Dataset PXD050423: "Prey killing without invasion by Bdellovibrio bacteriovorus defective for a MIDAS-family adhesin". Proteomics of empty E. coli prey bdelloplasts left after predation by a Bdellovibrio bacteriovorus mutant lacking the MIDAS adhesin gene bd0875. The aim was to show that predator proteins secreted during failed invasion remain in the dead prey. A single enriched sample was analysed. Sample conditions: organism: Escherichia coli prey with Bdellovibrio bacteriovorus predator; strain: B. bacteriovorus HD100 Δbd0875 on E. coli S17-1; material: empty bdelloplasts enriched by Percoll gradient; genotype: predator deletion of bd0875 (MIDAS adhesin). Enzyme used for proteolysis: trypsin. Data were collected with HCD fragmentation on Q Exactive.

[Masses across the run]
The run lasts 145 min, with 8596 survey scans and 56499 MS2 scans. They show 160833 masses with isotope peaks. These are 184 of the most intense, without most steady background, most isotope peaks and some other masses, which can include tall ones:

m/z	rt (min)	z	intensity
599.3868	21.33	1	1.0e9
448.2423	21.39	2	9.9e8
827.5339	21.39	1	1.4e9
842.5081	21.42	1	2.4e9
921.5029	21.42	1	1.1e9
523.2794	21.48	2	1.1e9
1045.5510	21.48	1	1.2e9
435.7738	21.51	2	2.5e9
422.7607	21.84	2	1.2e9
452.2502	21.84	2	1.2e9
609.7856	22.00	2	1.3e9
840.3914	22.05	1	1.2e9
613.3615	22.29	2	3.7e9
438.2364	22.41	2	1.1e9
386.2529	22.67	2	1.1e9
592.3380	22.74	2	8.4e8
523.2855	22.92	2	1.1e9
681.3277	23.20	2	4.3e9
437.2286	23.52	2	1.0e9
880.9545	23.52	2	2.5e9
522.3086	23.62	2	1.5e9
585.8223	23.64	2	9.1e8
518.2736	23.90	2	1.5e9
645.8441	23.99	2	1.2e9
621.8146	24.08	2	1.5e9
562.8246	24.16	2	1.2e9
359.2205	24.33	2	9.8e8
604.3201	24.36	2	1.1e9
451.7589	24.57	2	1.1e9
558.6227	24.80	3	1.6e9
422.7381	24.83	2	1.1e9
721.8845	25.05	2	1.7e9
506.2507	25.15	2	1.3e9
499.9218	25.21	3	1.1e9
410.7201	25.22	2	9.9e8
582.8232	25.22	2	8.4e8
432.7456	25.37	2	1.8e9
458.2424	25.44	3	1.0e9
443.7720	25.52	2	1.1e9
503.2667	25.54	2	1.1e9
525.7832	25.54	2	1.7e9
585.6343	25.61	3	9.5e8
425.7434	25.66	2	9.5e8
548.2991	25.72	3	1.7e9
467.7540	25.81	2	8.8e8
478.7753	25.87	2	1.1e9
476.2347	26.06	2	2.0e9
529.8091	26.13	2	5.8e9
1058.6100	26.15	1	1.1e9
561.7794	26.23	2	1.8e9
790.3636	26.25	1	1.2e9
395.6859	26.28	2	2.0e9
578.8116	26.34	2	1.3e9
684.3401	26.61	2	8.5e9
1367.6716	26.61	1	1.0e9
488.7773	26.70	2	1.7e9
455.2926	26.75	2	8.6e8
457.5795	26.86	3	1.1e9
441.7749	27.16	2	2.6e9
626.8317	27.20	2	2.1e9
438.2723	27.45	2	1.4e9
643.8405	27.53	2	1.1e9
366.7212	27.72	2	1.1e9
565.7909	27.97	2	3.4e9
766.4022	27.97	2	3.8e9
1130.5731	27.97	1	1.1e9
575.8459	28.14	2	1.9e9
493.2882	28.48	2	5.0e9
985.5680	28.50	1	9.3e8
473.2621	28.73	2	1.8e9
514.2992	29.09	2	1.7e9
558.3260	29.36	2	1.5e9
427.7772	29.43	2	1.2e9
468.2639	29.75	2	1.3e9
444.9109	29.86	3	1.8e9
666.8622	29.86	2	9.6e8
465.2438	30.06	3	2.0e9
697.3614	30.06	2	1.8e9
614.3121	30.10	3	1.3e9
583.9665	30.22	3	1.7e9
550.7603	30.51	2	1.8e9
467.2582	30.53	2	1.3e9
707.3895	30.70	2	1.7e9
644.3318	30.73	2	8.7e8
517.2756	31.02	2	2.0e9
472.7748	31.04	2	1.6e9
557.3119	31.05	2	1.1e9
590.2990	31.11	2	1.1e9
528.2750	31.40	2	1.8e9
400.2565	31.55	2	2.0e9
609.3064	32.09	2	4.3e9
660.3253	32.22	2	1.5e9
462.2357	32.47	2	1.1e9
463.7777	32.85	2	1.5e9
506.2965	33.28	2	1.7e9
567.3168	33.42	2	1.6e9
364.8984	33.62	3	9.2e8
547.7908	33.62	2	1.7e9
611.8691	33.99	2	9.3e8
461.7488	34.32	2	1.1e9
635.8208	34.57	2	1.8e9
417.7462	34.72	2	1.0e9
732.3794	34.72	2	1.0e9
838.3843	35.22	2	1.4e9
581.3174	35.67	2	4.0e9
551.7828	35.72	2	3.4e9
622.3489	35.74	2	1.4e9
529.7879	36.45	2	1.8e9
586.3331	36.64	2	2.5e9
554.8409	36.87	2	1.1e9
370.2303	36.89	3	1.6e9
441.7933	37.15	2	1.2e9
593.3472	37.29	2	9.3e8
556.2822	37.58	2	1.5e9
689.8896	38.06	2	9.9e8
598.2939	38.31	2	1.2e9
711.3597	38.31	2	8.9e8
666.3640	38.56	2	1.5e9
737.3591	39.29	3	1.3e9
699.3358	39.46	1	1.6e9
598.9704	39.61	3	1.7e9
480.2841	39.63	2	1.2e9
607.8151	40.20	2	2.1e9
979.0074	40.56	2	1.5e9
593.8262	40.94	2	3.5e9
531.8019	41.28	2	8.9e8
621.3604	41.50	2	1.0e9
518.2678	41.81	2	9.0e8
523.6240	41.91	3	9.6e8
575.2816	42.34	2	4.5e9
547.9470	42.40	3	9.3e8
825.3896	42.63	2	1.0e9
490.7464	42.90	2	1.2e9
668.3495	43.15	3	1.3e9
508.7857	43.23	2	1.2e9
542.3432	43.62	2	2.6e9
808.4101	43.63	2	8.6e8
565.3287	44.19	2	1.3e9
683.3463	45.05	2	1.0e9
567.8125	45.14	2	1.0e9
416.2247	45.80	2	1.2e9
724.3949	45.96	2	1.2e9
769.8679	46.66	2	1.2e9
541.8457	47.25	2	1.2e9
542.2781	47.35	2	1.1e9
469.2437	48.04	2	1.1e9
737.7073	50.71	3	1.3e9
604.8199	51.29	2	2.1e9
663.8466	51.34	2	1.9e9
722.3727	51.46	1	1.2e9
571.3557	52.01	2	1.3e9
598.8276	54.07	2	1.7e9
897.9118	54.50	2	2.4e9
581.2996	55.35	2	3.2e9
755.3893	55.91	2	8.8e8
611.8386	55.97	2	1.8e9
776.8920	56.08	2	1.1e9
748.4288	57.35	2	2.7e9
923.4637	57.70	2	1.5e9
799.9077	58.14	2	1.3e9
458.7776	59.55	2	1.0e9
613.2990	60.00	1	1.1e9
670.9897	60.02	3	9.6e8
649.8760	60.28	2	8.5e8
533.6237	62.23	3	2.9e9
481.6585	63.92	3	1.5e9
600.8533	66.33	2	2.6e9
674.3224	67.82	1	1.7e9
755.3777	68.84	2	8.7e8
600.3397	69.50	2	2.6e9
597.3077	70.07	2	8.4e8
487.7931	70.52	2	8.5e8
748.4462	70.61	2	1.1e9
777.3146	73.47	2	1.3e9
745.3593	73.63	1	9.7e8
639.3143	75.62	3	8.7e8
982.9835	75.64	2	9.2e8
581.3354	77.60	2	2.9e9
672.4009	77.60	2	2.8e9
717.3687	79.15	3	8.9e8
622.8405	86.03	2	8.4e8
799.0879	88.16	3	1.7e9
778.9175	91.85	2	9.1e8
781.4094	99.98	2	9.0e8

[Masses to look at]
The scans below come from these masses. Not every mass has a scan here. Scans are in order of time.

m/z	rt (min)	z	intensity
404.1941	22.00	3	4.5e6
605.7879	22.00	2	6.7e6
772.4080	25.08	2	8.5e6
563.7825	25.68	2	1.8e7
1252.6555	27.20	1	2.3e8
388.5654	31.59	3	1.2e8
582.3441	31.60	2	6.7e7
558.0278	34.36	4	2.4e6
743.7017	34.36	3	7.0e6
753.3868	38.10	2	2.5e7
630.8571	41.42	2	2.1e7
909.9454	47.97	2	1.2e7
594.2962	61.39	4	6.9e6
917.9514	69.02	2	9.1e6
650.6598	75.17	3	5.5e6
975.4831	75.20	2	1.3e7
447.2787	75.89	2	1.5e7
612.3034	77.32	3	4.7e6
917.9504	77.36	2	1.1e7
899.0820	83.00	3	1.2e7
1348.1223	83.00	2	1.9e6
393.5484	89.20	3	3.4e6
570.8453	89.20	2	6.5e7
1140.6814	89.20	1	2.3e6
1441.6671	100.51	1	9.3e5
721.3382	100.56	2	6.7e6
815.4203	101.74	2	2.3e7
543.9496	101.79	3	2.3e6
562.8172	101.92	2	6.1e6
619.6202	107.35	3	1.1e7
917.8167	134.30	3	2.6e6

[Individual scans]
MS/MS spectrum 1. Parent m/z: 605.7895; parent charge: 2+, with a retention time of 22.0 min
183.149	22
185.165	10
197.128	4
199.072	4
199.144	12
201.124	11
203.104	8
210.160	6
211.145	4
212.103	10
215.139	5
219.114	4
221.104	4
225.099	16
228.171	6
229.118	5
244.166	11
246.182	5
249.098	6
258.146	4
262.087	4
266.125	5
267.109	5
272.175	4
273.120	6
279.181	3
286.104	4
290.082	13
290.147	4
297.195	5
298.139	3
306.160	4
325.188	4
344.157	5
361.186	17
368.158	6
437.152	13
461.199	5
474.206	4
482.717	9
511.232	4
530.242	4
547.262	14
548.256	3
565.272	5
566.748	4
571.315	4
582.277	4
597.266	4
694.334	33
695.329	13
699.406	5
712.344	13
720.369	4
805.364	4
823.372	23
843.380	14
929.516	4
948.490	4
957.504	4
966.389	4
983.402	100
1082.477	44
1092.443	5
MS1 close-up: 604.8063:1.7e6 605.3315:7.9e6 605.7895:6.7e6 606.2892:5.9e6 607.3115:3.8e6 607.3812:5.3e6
Candidate peptides:
- KVC(cam)EFWADR (very high, 99%)
Peak labels: 210.16 (b2-H2O+); 211.15 (b2-NH3+); 228.17 (b2+); 262.09 (internal C(cam)E-CO); 273.12 (y2-NH3+); 290.08 (internal C(cam)E); 290.15 (y2+); 344.16 (y3-NH3+); 361.19 (y3+); 437.15 (internal C(cam)EF); 530.24 (y4-NH3+); 547.26 (y4+); 597.27 (p-NH3++); 694.33 (y5+); 805.36 (y6-H2O+); 823.37 (y6+); 966.39 (y7-NH3+); 983.40 (y7+); 1082.48 (y8+)

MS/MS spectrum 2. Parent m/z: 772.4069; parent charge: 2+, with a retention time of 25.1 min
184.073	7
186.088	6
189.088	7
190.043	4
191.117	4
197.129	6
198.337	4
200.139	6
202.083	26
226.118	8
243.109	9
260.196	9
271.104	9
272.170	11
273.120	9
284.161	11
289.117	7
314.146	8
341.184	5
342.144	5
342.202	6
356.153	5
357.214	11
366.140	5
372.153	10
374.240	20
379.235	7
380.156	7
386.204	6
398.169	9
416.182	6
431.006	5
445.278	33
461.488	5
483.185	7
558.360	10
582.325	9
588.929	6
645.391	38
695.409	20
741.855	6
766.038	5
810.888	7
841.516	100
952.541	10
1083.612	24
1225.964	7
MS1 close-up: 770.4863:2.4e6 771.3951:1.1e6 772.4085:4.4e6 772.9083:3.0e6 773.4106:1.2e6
Candidate peptides:
- TSNSAGGQPVSLANLK (very high, 99%)
Peak labels: 184.07 (internal SN-H2O); 186.09 (internal GQ); 189.09 (b2+); 197.13 (internal PV); 202.08 (internal SN); 226.12 (internal QP); 243.11 (internal GGQ); 260.20 (y2+); 271.10 (internal SNS-H2O); 273.12 (internal NSA); 284.16 (internal PVS); 289.12 (internal SNS); 314.15 (internal AGGQ); 357.21 (y3-NH3+); 372.15 (b4-H2O+); 374.24 (y3+); 386.20 (internal SLAN); 445.28 (y4+); 558.36 (y5+); 582.33 (internal PVSLAN); 645.39 (y6+); 841.52 (y8+); 952.54 (y9-NH3+); 1083.61 (y11+)

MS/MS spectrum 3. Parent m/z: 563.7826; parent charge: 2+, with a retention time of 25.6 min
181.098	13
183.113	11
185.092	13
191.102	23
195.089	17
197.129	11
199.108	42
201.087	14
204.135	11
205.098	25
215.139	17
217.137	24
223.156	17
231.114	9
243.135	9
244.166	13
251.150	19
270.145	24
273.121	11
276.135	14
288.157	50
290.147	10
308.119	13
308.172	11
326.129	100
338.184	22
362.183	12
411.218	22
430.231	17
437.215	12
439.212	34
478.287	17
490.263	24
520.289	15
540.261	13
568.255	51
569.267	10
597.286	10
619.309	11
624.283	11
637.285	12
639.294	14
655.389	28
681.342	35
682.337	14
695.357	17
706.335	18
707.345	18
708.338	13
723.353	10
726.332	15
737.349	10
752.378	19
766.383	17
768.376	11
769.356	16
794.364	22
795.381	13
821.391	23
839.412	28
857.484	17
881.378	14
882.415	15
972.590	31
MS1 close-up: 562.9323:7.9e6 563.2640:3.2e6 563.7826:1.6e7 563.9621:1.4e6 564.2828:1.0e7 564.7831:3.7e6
Candidate peptides:
- MGHIELASPTA (very high, 99%)
Peak labels: 191.10 (y2+); 270.15 (y3-H2O+); 288.16 (y3+); 308.12 (b3-H2O+); 308.17 (internal GHI); 326.13 (b3+); 411.22 (a4+); 437.22 (internal GHIE); 439.21 (b4+); 540.26 (a5+); 568.26 (b5+); 681.34 (b6+); 752.38 (b7+); 821.39 (b8-H2O+); 839.41 (b8+)

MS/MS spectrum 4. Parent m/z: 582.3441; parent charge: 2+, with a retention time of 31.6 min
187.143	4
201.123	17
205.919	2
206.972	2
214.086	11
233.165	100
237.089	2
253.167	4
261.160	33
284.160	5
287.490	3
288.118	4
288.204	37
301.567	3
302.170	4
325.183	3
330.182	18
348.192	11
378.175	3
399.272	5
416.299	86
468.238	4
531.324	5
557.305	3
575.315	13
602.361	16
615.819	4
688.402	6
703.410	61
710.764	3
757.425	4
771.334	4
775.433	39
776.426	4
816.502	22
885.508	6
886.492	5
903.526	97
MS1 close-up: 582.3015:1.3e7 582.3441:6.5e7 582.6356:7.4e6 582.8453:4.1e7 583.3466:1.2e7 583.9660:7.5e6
Candidate peptides:
- FLSLTADLRK (very high, 99%)
Peak labels: 201.12 (internal LS); 233.17 (a2+); 261.16 (b2+); 284.16 (internal SLT-H2O); 288.12 (internal TAD); 302.17 (internal SLT); 330.18 (b3-H2O+); 348.19 (b3+); 399.27 (y3-NH3+); 416.30 (y3+); 531.32 (y4+); 602.36 (y5+); 703.41 (y6+); 816.50 (y7+); 885.51 (y8-H2O+); 886.49 (y8-NH3+); 903.53 (y8+)

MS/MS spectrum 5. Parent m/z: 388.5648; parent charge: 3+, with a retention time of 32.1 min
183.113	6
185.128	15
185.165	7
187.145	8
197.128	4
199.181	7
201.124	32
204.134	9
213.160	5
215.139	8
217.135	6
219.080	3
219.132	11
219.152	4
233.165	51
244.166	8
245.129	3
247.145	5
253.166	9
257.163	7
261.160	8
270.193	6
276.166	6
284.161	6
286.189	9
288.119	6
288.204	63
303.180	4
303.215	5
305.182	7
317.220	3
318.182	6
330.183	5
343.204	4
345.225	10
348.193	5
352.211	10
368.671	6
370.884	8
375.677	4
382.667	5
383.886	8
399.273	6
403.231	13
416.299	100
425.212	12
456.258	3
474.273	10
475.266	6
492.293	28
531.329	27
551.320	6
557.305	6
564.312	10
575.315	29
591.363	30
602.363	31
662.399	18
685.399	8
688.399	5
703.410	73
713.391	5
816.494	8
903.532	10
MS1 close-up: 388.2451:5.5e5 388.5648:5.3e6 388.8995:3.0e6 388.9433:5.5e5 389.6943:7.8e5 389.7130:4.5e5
Same neutral mass as scan 4, at another charge. The peaks in common include that scan's b2+, b3+, y3+, y4+, y5+, y6+, y7+ and y8+.
Candidate peptides:
- FLSLTADLRK (very high, 99%)
Peak labels: 183.11 (internal LS-H2O); 187.15 (internal LT-CO); 197.13 (internal LT-H2O); 201.12 (internal LS); 215.14 (internal LT); 233.17 (a2+); 257.16 (y4-H2O++); 261.16 (b2+); 270.19 (internal LR); 286.19 (y2-NH3+); 288.12 (internal TAD); 303.22 (y2+); 330.18 (b3-H2O+); 343.20 (y6-H2O++); 348.19 (b3+); 352.21 (y6++); 399.27 (y3-NH3+); 416.30 (y3+); 456.26 (internal ADLR); 531.33 (y4+); 602.36 (y5+); 685.40 (y6-H2O+); 703.41 (y6+); 816.49 (y7+); 903.53 (y8+)

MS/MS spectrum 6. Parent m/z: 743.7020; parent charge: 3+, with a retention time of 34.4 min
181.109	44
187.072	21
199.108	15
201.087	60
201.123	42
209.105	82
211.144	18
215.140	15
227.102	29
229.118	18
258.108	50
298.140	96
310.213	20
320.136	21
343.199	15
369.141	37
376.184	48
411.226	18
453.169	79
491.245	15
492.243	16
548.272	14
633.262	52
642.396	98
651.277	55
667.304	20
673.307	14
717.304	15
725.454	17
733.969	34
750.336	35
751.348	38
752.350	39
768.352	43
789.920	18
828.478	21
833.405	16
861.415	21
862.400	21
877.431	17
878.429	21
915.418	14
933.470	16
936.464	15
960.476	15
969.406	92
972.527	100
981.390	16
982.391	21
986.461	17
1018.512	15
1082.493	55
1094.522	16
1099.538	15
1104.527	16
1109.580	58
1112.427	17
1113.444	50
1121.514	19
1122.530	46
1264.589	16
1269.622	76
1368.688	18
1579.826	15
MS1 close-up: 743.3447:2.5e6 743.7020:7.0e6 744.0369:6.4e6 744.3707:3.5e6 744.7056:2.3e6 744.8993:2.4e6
Candidate peptides:
- HAEDPTPLVC(cam)HGSWPGVITR (high, 90%)
Peak labels: 181.11 (a2+); 209.11 (b2+); 310.21 (internal PLV); 320.14 (b3-H2O+); 453.17 (b4+); 633.26 (b6-H2O+); 642.40 (y6+); 651.28 (b6+); 789.92 (y14++); 828.48 (y7+); 861.42 (b8+); 862.40 (b16-H2O++); 960.48 (b9+); 972.53 (y9+); 1109.58 (y10+); 1269.62 (y11+); 1368.69 (y12+)

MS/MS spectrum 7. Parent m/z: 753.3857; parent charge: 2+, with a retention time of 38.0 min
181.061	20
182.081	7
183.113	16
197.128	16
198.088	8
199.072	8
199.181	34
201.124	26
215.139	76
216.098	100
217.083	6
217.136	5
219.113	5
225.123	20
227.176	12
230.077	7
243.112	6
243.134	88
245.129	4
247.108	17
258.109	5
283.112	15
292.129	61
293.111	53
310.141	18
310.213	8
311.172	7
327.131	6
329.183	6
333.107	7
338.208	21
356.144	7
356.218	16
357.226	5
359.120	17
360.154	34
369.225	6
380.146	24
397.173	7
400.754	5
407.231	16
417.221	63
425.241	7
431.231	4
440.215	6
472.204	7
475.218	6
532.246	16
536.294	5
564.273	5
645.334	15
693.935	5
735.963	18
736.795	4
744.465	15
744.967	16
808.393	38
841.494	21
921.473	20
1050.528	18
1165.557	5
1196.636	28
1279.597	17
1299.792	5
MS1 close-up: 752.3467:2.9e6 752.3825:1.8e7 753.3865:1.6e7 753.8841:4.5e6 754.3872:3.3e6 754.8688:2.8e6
Candidate peptides:
- IINDELYLDGNAR (very high, 99%)
Peak labels: 199.18 (a2+); 227.18 (b2+); 359.12 (internal NDE); 417.22 (y4+); 472.20 (internal INDE); 532.25 (y5+); 645.33 (y6+); 808.39 (y7+); 921.47 (y8+); 1050.53 (y9+); 1165.56 (y10+); 1279.60 (y11+)

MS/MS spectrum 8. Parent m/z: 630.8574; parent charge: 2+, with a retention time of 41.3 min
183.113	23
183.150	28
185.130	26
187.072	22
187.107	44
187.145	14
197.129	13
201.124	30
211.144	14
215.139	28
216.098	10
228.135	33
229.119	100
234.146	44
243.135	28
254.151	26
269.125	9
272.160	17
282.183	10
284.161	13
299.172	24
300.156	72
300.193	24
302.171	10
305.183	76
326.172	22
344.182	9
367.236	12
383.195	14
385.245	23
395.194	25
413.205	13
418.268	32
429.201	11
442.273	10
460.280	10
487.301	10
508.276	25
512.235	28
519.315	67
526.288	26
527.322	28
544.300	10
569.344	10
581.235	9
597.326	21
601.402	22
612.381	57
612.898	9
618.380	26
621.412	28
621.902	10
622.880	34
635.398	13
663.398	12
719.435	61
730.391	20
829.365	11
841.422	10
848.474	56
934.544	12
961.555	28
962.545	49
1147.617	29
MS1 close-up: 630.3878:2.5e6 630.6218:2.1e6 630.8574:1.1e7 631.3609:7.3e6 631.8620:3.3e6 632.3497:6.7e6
Candidate peptides:
- IN(deam)ALETVTIASK (very high, 98%)
Peak labels: 201.12 (a2+); 229.12 (b2+); 234.15 (y2+); 272.16 (a3+); 284.16 (internal TVT-H2O); 300.16 (b3+); 302.17 (internal TVT); 305.18 (y3+); 326.17 (internal LET-H2O); 344.18 (internal LET); 385.25 (internal VTIA); 418.27 (y4+); 429.20 (internal N(deam)ALE); 519.32 (y5+); 618.38 (y6+); 719.44 (y7+); 848.47 (y8+); 961.56 (y9+); 1147.62 (y11+)

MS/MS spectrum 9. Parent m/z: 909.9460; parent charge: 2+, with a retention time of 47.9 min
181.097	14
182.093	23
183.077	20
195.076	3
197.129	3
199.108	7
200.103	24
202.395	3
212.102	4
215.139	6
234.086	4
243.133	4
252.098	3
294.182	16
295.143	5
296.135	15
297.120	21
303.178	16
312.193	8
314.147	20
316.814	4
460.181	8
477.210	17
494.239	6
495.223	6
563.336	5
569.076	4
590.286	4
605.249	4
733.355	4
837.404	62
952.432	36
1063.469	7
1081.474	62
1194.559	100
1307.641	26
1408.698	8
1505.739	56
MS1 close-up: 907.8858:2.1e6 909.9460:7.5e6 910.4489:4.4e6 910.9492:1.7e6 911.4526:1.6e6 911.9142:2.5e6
Candidate peptides:
- QANPTIIEDNC(cam)FIGAR (very high, 99%)
Peak labels: 181.10 (internal PT-H2O); 182.09 (b2-H2O+); 183.08 (b2-NH3+); 197.13 (internal TI-H2O); 199.11 (internal PT); 200.10 (b2+); 212.10 (internal NP); 215.14 (internal TI); 243.13 (internal IE); 294.18 (internal PTI-H2O); 296.14 (b3-H2O+); 297.12 (b3-NH3+); 303.18 (y3+); 312.19 (internal PTI); 314.15 (b3+); 494.24 (b5-H2O+); 495.22 (b5-NH3+); 563.34 (y5+); 837.40 (y7+); 952.43 (y8+); 1063.47 (y9-H2O+); 1081.47 (y9+); 1194.56 (y10+); 1307.64 (y11+); 1408.70 (y12+); 1505.74 (y13+)

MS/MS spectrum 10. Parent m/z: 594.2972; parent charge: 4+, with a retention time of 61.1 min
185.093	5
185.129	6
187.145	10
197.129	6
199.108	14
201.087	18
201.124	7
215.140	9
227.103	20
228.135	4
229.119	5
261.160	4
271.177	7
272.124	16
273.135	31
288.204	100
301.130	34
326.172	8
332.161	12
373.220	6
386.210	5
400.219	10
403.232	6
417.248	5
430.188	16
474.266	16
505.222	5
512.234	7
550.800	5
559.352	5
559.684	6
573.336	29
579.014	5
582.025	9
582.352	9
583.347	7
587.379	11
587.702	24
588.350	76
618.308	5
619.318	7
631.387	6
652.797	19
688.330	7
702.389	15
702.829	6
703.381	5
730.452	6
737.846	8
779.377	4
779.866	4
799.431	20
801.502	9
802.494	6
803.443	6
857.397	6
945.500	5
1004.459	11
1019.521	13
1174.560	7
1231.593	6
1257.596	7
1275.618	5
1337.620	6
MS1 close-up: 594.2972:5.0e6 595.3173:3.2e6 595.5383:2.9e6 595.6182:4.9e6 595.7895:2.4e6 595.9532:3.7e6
Candidate peptides:
- HYFGINWDRDVATPEVADIR (very high, 99%)
Peak labels: 199.11 (internal TP); 201.12 (internal EV-CO); 227.10 (internal PE); 228.14 (internal IN); 229.12 (internal EV); 271.18 (y2-NH3+); 273.14 (a2+); 288.20 (y2+); 301.13 (b2+); 326.17 (internal PEV); 386.21 (y3-NH3+); 400.22 (y7++); 403.23 (y3+); 430.19 (b3-H2O+); 474.27 (y4+); 505.22 (b4+); 512.23 (internal PEVAD); 573.34 (y5+); 618.31 (b5+); 652.80 (b10++); 702.39 (y6+); 737.85 (b12++); 779.38 (b13-H2O++); 779.87 (b13-NH3++); 799.43 (y7+)

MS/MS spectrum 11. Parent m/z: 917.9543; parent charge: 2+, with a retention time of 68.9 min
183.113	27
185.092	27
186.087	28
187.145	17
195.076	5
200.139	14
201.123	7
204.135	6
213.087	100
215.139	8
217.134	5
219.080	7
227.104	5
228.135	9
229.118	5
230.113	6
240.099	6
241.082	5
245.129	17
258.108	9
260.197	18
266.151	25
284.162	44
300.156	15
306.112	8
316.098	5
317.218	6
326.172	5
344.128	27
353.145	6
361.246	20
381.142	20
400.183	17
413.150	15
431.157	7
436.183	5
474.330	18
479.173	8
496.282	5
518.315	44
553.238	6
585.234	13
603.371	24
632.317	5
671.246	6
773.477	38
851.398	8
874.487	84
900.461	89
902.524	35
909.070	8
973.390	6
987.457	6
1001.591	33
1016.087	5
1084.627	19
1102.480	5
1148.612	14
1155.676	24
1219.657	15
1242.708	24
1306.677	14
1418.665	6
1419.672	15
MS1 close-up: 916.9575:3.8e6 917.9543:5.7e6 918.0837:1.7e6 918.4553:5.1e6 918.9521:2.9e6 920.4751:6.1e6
Candidate peptides:
- ANPDMSAM(ox)VEGIELTLK (very high, 99%)
Peak labels: 186.09 (b2+); 260.20 (y2+); 300.16 (internal EGI); 306.11 (internal SAM(ox)); 344.13 (internal PDM); 361.25 (y3+); 381.14 (b4-NH3+); 431.16 (internal PDMS); 474.33 (y4+); 603.37 (y5+); 773.48 (y7+); 902.52 (y8+); 1001.59 (y9+); 1084.63 (y10-CH4SO+); 1148.61 (y10+); 1219.66 (y11+)

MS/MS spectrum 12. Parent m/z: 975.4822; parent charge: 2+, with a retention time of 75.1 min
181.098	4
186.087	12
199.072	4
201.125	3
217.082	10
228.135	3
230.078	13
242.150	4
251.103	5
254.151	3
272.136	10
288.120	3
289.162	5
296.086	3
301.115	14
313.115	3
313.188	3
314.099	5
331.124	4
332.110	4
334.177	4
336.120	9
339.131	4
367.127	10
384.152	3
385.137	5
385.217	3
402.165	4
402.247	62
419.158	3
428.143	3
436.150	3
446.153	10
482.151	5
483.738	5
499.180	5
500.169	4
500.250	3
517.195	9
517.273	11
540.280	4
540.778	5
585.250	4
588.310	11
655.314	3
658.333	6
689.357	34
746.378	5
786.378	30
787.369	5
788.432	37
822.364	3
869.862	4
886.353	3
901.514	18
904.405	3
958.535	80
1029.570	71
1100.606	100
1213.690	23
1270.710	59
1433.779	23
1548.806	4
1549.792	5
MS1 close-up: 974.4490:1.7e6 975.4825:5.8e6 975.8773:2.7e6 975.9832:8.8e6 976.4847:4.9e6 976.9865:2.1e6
Candidate peptides:
- ANDTDYGLAAGIVTADLNR (very high, 99%)
Peak labels: 186.09 (b2+); 199.07 (internal DT-H2O); 201.13 (internal VT); 217.08 (internal DT); 228.14 (internal LN); 230.08 (internal ND); 242.15 (internal GLA); 272.14 (y2-NH3+); 288.12 (internal TAD); 289.16 (y2+); 301.12 (b3+); 313.12 (internal NDT-H2O); 313.19 (internal GLAA); 314.10 (internal DTD-H2O); 331.12 (internal NDT); 332.11 (internal DTD); 334.18 (internal YGL); 336.12 (internal DYG); 384.15 (b4-H2O+); 385.14 (b4-NH3+); 385.22 (y3-NH3+); 402.17 (b4+); 402.25 (y3+); 446.15 (internal NDTD); 499.18 (b5-H2O+); 500.17 (b5-NH3+); 500.25 (y4-NH3+); 517.20 (b5+); 517.27 (y4+); 588.31 (y5+); 689.36 (y6+); 788.43 (y7+); 901.51 (y8+); 958.54 (y9+); 1029.57 (y10+); 1100.61 (y11+); 1213.69 (y12+); 1270.71 (y13+); 1433.78 (y14+); 1548.81 (y15+)

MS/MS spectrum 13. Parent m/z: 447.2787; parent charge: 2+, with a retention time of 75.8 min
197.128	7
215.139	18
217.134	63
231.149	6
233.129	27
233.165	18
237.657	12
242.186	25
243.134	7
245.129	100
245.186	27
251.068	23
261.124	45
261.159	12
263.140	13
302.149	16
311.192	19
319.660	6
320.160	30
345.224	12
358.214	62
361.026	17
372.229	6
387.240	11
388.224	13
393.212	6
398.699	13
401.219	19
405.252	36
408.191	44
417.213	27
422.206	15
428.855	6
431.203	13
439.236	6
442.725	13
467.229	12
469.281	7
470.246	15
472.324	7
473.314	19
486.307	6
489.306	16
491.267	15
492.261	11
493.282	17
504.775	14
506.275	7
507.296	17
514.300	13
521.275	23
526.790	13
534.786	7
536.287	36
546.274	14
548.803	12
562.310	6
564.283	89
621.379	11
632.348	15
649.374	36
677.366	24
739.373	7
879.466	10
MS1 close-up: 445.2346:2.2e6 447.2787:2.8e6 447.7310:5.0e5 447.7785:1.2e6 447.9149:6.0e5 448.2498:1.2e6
Candidate peptides: no peptide assigned

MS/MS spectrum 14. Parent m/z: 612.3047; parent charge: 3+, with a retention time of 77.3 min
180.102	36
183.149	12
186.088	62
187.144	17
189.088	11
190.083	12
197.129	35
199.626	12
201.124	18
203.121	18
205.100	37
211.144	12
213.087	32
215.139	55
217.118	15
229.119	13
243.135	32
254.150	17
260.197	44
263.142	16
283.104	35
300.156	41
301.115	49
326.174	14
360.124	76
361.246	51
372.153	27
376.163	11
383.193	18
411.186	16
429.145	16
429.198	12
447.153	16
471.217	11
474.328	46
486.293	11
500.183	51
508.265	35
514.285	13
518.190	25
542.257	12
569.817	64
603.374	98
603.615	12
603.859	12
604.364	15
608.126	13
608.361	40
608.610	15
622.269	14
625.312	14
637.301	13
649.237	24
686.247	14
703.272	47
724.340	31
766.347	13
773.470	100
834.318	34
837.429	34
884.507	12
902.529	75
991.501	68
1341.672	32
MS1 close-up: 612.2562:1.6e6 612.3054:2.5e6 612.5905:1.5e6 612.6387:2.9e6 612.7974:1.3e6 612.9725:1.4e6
The same neutral mass as scan 11, at another charge, but 8 min later. A modification may sit on another residue here, which would move the fragments between the two sites. Shared peaks include that scan's b2+, y2+, y3+, y4+, y5+, y7+ and y8+.
Candidate peptides:
- ANPDM(ox)SAMVEGIELTLK (very high, 98%)
Peak labels: 186.09 (b2+); 260.20 (y2+); 300.16 (internal EGI); 360.12 (internal PDM(ox)); 361.25 (y3+); 429.20 (internal EGIE); 447.15 (internal PDM(ox)S); 474.33 (y4+); 518.19 (internal PDM(ox)SA); 603.37 (y5+); 649.24 (internal PDM(ox)SAM); 686.25 (b7-NH3+); 703.27 (b7+); 773.47 (y7+); 834.32 (b8+); 884.51 (y8-H2O+); 902.53 (y8+)

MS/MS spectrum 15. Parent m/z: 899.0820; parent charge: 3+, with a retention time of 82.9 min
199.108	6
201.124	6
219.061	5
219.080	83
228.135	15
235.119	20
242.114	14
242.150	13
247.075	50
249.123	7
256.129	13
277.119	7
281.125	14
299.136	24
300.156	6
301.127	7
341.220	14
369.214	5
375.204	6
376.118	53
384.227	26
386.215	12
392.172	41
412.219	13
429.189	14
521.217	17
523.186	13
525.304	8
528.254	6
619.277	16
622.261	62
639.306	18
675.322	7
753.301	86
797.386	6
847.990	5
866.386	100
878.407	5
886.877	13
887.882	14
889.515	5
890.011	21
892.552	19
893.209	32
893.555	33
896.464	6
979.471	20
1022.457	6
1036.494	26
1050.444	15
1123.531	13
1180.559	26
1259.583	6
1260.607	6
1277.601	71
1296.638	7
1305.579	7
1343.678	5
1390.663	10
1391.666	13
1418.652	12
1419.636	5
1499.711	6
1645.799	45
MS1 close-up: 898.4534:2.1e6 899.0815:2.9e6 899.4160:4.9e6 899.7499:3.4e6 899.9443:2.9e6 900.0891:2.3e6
Candidate peptides:
- DMEFVQYHPTGLPGSGILMTEGC(cam)R (very high, 99%)
Peak labels: 199.11 (internal PT); 219.08 (a2+); 228.14 (internal VQ); 235.12 (internal HP); 242.11 (internal PGS); 247.08 (b2+); 249.12 (internal EF-CO); 256.13 (internal PTG); 277.12 (internal EF); 299.14 (internal PGSG); 369.21 (internal PTGL); 375.20 (internal FVQ); 376.12 (b3+); 392.17 (y3+); 412.22 (internal PGSGI); 429.19 (internal QYH); 521.22 (y4+); 523.19 (b4+); 525.30 (internal PGSGIL); 528.25 (internal VQYH); 622.26 (b5+); 639.31 (y12++); 753.30 (y6+); 866.39 (y7+); 979.47 (y8+); 1036.49 (y9+); 1050.44 (b8+); 1123.53 (y10+); 1180.56 (y11+); 1259.58 (y12-H2O+); 1277.60 (y12+); 1305.58 (b11+); 1390.66 (y13+); 1391.67 (y13+ isotope); 1418.65 (b12+); 1645.80 (y16+)

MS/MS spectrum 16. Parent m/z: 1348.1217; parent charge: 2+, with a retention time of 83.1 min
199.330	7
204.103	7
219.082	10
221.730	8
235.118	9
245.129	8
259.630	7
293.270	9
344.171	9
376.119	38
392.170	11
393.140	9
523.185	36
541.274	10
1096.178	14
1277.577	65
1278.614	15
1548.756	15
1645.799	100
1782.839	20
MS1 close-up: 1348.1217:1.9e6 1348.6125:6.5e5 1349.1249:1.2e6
The same neutral mass as scan 15, in a different charge state and at about the same time. Shared peaks include that scan's b3+, b4+, y3+, y12+ and y16+.
Candidate peptides:
- DMEFVQYHPTGLPGSGILMTEGC(cam)R (high, 90%)
Peak labels: 219.08 (a2+); 235.12 (internal HP); 376.12 (b3+); 392.17 (y3+); 523.19 (b4+); 1277.58 (y12+); 1548.76 (y15+); 1645.80 (y16+); 1782.84 (y17+)

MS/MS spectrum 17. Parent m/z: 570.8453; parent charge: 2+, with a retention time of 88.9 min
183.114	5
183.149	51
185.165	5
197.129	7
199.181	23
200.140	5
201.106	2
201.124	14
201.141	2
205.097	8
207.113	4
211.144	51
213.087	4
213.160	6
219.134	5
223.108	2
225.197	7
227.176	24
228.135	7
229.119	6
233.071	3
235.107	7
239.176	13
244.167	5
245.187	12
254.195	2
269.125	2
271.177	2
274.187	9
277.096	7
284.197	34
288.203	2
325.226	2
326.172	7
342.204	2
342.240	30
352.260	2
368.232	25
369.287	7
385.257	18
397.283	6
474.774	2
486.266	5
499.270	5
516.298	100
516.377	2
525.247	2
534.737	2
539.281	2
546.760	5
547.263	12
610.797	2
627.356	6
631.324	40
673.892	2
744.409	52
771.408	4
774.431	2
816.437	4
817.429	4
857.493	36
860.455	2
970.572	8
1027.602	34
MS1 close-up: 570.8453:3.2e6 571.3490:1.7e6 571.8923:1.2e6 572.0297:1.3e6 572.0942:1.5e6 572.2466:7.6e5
Candidate peptides:
- IGLLLDMPLR (very high, 99%)
Peak labels: 183.15 (internal PL-CO); 199.18 (internal LL-CO); 201.12 (internal LD-CO); 211.14 (internal PL); 227.18 (internal LL); 229.12 (internal LD); 271.18 (y2-NH3+); 284.20 (b3+); 288.20 (y2+); 342.20 (internal LLD); 368.23 (y3-NH3+); 369.29 (a4+); 385.26 (y3+); 397.28 (b4+); 499.27 (y4-NH3+); 516.30 (y4+); 631.32 (y5+); 744.41 (y6+); 857.49 (y7+); 970.57 (y8+); 1027.60 (y9+)

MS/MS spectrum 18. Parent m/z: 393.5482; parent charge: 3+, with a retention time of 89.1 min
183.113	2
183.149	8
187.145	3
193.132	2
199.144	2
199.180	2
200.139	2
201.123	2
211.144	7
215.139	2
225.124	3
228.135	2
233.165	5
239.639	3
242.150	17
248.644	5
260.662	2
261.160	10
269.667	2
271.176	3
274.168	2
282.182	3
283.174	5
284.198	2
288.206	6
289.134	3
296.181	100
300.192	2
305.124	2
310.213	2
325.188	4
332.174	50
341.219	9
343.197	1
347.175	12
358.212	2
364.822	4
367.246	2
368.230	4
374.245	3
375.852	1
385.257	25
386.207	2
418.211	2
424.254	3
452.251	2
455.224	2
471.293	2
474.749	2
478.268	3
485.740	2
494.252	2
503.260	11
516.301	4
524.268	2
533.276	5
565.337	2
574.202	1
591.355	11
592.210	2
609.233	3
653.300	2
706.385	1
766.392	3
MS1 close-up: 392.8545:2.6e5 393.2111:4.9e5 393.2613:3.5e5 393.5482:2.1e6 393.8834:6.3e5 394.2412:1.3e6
Candidate peptides:
- IGLLLDMPLR plus a calcium ion in place of two protons (+37.947 Da), site not determined (low, 40%)
Peak labels: 193.13 (y3++); 271.18 (y2-NH3+); 284.20 (b3+); 288.21 (y2+); 367.25 (y3-H2O+); 368.23 (y3-NH3+); 385.26 (y3+); 516.30 (y4+); 524.27 (y9-H2O++); 533.28 (y9++)

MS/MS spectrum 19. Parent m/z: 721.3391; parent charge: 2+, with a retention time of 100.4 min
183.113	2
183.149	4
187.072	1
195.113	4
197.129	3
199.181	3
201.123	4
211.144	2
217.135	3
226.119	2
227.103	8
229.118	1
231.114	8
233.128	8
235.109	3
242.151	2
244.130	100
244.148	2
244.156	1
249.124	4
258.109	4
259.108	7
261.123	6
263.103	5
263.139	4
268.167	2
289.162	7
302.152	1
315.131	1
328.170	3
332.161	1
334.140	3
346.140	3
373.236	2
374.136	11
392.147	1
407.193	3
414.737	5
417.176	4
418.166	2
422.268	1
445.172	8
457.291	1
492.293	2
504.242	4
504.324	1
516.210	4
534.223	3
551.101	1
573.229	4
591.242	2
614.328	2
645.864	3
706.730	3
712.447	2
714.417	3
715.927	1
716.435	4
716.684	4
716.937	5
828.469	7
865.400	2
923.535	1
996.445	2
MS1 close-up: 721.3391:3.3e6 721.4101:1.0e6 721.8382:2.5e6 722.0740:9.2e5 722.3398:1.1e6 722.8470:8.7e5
Candidate peptides:
- EFDAAGISFPYPQ (very high, 99%)
Peak labels: 183.11 (internal IS-H2O); 187.07 (internal DA); 201.12 (internal IS); 226.12 (y2-H2O+); 227.10 (y2-NH3+); 233.13 (internal PY-CO); 235.11 (internal SF); 242.15 (internal AGI); 244.13 (y2+); 249.12 (a2+); 258.11 (internal DAA); 259.11 (b2-H2O+); 261.12 (internal PY); 263.10 (internal FD); 315.13 (internal DAAG); 332.16 (internal SFP); 334.14 (internal FDA); 374.14 (b3-H2O+); 392.15 (b3+); 407.19 (y3+); 445.17 (b4-H2O+); 504.24 (y4+); 516.21 (b5-H2O+); 534.22 (b5+); 573.23 (b6-H2O+); 591.24 (b6+)

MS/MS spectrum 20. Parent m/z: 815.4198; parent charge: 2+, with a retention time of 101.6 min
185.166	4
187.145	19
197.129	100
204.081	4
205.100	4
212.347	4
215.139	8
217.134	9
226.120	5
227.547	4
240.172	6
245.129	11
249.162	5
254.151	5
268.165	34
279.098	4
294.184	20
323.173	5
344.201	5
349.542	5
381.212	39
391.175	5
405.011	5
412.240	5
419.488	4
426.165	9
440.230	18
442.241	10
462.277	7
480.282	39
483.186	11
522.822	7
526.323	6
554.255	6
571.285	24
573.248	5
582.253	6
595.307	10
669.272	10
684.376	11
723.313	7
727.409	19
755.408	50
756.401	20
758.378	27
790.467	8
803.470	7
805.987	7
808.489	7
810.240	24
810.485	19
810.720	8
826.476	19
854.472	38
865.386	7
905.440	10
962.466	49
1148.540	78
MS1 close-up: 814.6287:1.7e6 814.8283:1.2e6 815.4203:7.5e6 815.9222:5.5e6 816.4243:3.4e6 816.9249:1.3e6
Candidate peptides:
- LTAPVWGFYDVSFK (very high, 99%)
Peak labels: 187.15 (a2+); 197.13 (b2-H2O+); 215.14 (b2+); 268.17 (b3-H2O+); 279.10 (internal YD); 294.18 (y2+); 381.21 (y3+); 391.18 (internal WGF); 426.17 (internal FYD); 440.23 (internal PVWG); 462.28 (y4-H2O+); 480.28 (y4+); 483.19 (internal GFYD); 595.31 (y5+); 758.38 (y6+); 905.44 (y7+); 962.47 (y8+); 1148.54 (y9+)

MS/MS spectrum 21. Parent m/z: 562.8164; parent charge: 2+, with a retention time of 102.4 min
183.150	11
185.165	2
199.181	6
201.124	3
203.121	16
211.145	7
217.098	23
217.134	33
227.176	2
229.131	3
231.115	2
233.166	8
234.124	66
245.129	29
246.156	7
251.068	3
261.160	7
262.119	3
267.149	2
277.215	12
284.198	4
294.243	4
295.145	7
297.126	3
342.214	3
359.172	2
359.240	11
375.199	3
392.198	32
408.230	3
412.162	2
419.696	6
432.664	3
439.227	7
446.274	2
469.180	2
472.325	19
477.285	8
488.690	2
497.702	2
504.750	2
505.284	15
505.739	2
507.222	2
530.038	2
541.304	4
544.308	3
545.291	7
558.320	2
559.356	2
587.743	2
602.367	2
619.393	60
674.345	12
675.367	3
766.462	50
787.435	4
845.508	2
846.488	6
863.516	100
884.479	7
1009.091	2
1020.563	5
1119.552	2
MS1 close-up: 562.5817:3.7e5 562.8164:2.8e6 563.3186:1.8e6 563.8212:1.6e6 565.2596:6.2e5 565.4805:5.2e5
Candidate peptides:
- NFPFFLIAR (very high, 99%)
Peak labels: 199.18 (internal LI-CO); 217.13 (internal FP-CO); 227.18 (internal LI); 229.13 (y2-NH3+); 233.17 (internal FL-CO); 234.12 (a2+); 245.13 (internal FP); 246.16 (y2+); 261.16 (internal FL); 262.12 (b2+); 267.15 (internal FF-CO); 295.15 (internal FF); 342.21 (y3-NH3+); 359.17 (b3+); 359.24 (y3+); 392.20 (internal FPF); 408.23 (internal FFL); 472.33 (y4+); 505.28 (internal PFFL); 602.37 (y5-NH3+); 619.39 (y5+); 766.46 (y6+); 846.49 (y7-NH3+); 863.52 (y7+)

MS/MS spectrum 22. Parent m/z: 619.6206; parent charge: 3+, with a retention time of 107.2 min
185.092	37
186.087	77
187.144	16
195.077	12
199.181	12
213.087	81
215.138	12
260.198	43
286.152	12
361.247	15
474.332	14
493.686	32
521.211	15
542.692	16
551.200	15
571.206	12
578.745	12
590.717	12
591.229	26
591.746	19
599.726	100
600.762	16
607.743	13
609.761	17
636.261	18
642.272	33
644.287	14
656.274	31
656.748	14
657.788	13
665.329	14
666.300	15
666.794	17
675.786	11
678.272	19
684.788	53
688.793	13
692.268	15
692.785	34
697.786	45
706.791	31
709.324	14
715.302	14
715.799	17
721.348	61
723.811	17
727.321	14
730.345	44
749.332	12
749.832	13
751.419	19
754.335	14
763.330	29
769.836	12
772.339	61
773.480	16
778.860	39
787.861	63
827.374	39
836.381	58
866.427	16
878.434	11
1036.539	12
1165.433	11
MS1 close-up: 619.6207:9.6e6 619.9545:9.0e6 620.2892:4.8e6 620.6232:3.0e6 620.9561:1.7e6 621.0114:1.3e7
Candidate peptides:
- ANPDMSAMVEGIELTLK and a calcium ion in place of two protons (+37.947 Da), position not fixed by the fragments (low, 40%)
Peak labels: 186.09 (b2+); 260.20 (y2+); 361.25 (y3+); 474.33 (y4+); 721.35 (y13-H2O++); 730.35 (y13++); 773.48 (y7+); 778.86 (y14-H2O++); 787.86 (y14++); 827.37 (y15-H2O++); 836.38 (y15++)

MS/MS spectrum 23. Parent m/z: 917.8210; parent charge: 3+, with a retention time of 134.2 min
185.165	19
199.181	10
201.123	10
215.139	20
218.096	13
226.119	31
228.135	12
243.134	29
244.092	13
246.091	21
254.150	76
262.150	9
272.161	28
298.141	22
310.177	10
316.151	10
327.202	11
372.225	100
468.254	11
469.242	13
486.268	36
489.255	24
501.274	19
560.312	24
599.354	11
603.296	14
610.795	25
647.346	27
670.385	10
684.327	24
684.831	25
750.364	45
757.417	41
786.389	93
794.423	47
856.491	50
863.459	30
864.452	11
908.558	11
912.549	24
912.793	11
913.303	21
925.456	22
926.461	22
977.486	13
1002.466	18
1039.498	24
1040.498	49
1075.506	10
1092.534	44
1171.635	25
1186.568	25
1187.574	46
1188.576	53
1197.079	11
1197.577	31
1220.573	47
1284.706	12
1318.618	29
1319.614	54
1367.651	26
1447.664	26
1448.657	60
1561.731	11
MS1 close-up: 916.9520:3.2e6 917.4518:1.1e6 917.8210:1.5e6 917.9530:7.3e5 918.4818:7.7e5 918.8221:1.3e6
Candidate peptides:
- RFGQNFLNDQFVIDSIVSAINPQK picked at isotope +1 (high, 90%)
Peak labels: 254.15 (internal SAI-H2O); 272.16 (internal SAI); 298.14 (internal IDS-H2O); 316.15 (internal IDS); 372.23 (y3+); 468.25 (y4-H2O+); 469.24 (y4-NH3+); 486.27 (y4+); 489.26 (b4+); 599.35 (y5+); 603.30 (b5+); 610.80 (b10++); 670.39 (y6+); 684.33 (b11++); 684.83 (b11++ isotope); 750.36 (b6+); 757.42 (y7+); 856.49 (y8+); 863.46 (b7+); 977.49 (b8+); 1075.51 (b9-NH3+); 1092.53 (b9+); 1171.64 (y11+); 1220.57 (b10+); 1284.71 (y12+); 1367.65 (b11+)

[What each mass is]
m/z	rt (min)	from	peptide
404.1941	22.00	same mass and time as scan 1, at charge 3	KVC(cam)EFWADR
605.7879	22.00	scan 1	KVC(cam)EFWADR
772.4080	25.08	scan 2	TSNSAGGQPVSLANLK
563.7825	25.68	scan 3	MGHIELASPTA
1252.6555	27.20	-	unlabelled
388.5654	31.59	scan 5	FLSLTADLRK
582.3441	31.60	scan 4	FLSLTADLRK
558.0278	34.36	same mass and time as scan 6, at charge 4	HAEDPTPLVC(cam)HGSWPGVITR
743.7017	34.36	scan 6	HAEDPTPLVC(cam)HGSWPGVITR
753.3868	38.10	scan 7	IINDELYLDGNAR
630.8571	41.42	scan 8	IN(deam)ALETVTIASK
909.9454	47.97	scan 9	QANPTIIEDNC(cam)FIGAR
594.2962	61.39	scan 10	HYFGINWDRDVATPEVADIR
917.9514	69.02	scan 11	ANPDMSAM(ox)VEGIELTLK
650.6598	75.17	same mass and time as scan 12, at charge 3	ANDTDYGLAAGIVTADLNR
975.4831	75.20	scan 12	ANDTDYGLAAGIVTADLNR
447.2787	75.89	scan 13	unlabelled
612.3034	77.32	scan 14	ANPDM(ox)SAMVEGIELTLK
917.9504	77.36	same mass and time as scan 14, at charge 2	ANPDM(ox)SAMVEGIELTLK
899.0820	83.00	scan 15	DMEFVQYHPTGLPGSGILMTEGC(cam)R
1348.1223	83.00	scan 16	DMEFVQYHPTGLPGSGILMTEGC(cam)R
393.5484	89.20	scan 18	IGLLLDMPLR with a calcium ion in place of two protons (+37.947 Da) (unlocalised) (only a guess)
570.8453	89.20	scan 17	IGLLLDMPLR
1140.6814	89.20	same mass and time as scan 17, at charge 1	IGLLLDMPLR
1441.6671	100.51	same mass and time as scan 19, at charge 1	EFDAAGISFPYPQ
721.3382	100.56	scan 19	EFDAAGISFPYPQ
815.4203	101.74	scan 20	LTAPVWGFYDVSFK
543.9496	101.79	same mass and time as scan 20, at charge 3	LTAPVWGFYDVSFK
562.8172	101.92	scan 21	NFPFFLIAR
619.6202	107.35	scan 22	ANPDMSAMVEGIELTLK with a calcium ion in place of two protons (+37.947 Da) (unlocalised) (only a guess)
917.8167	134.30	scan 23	RFGQNFLNDQFVIDSIVSAINPQK picked at isotope +1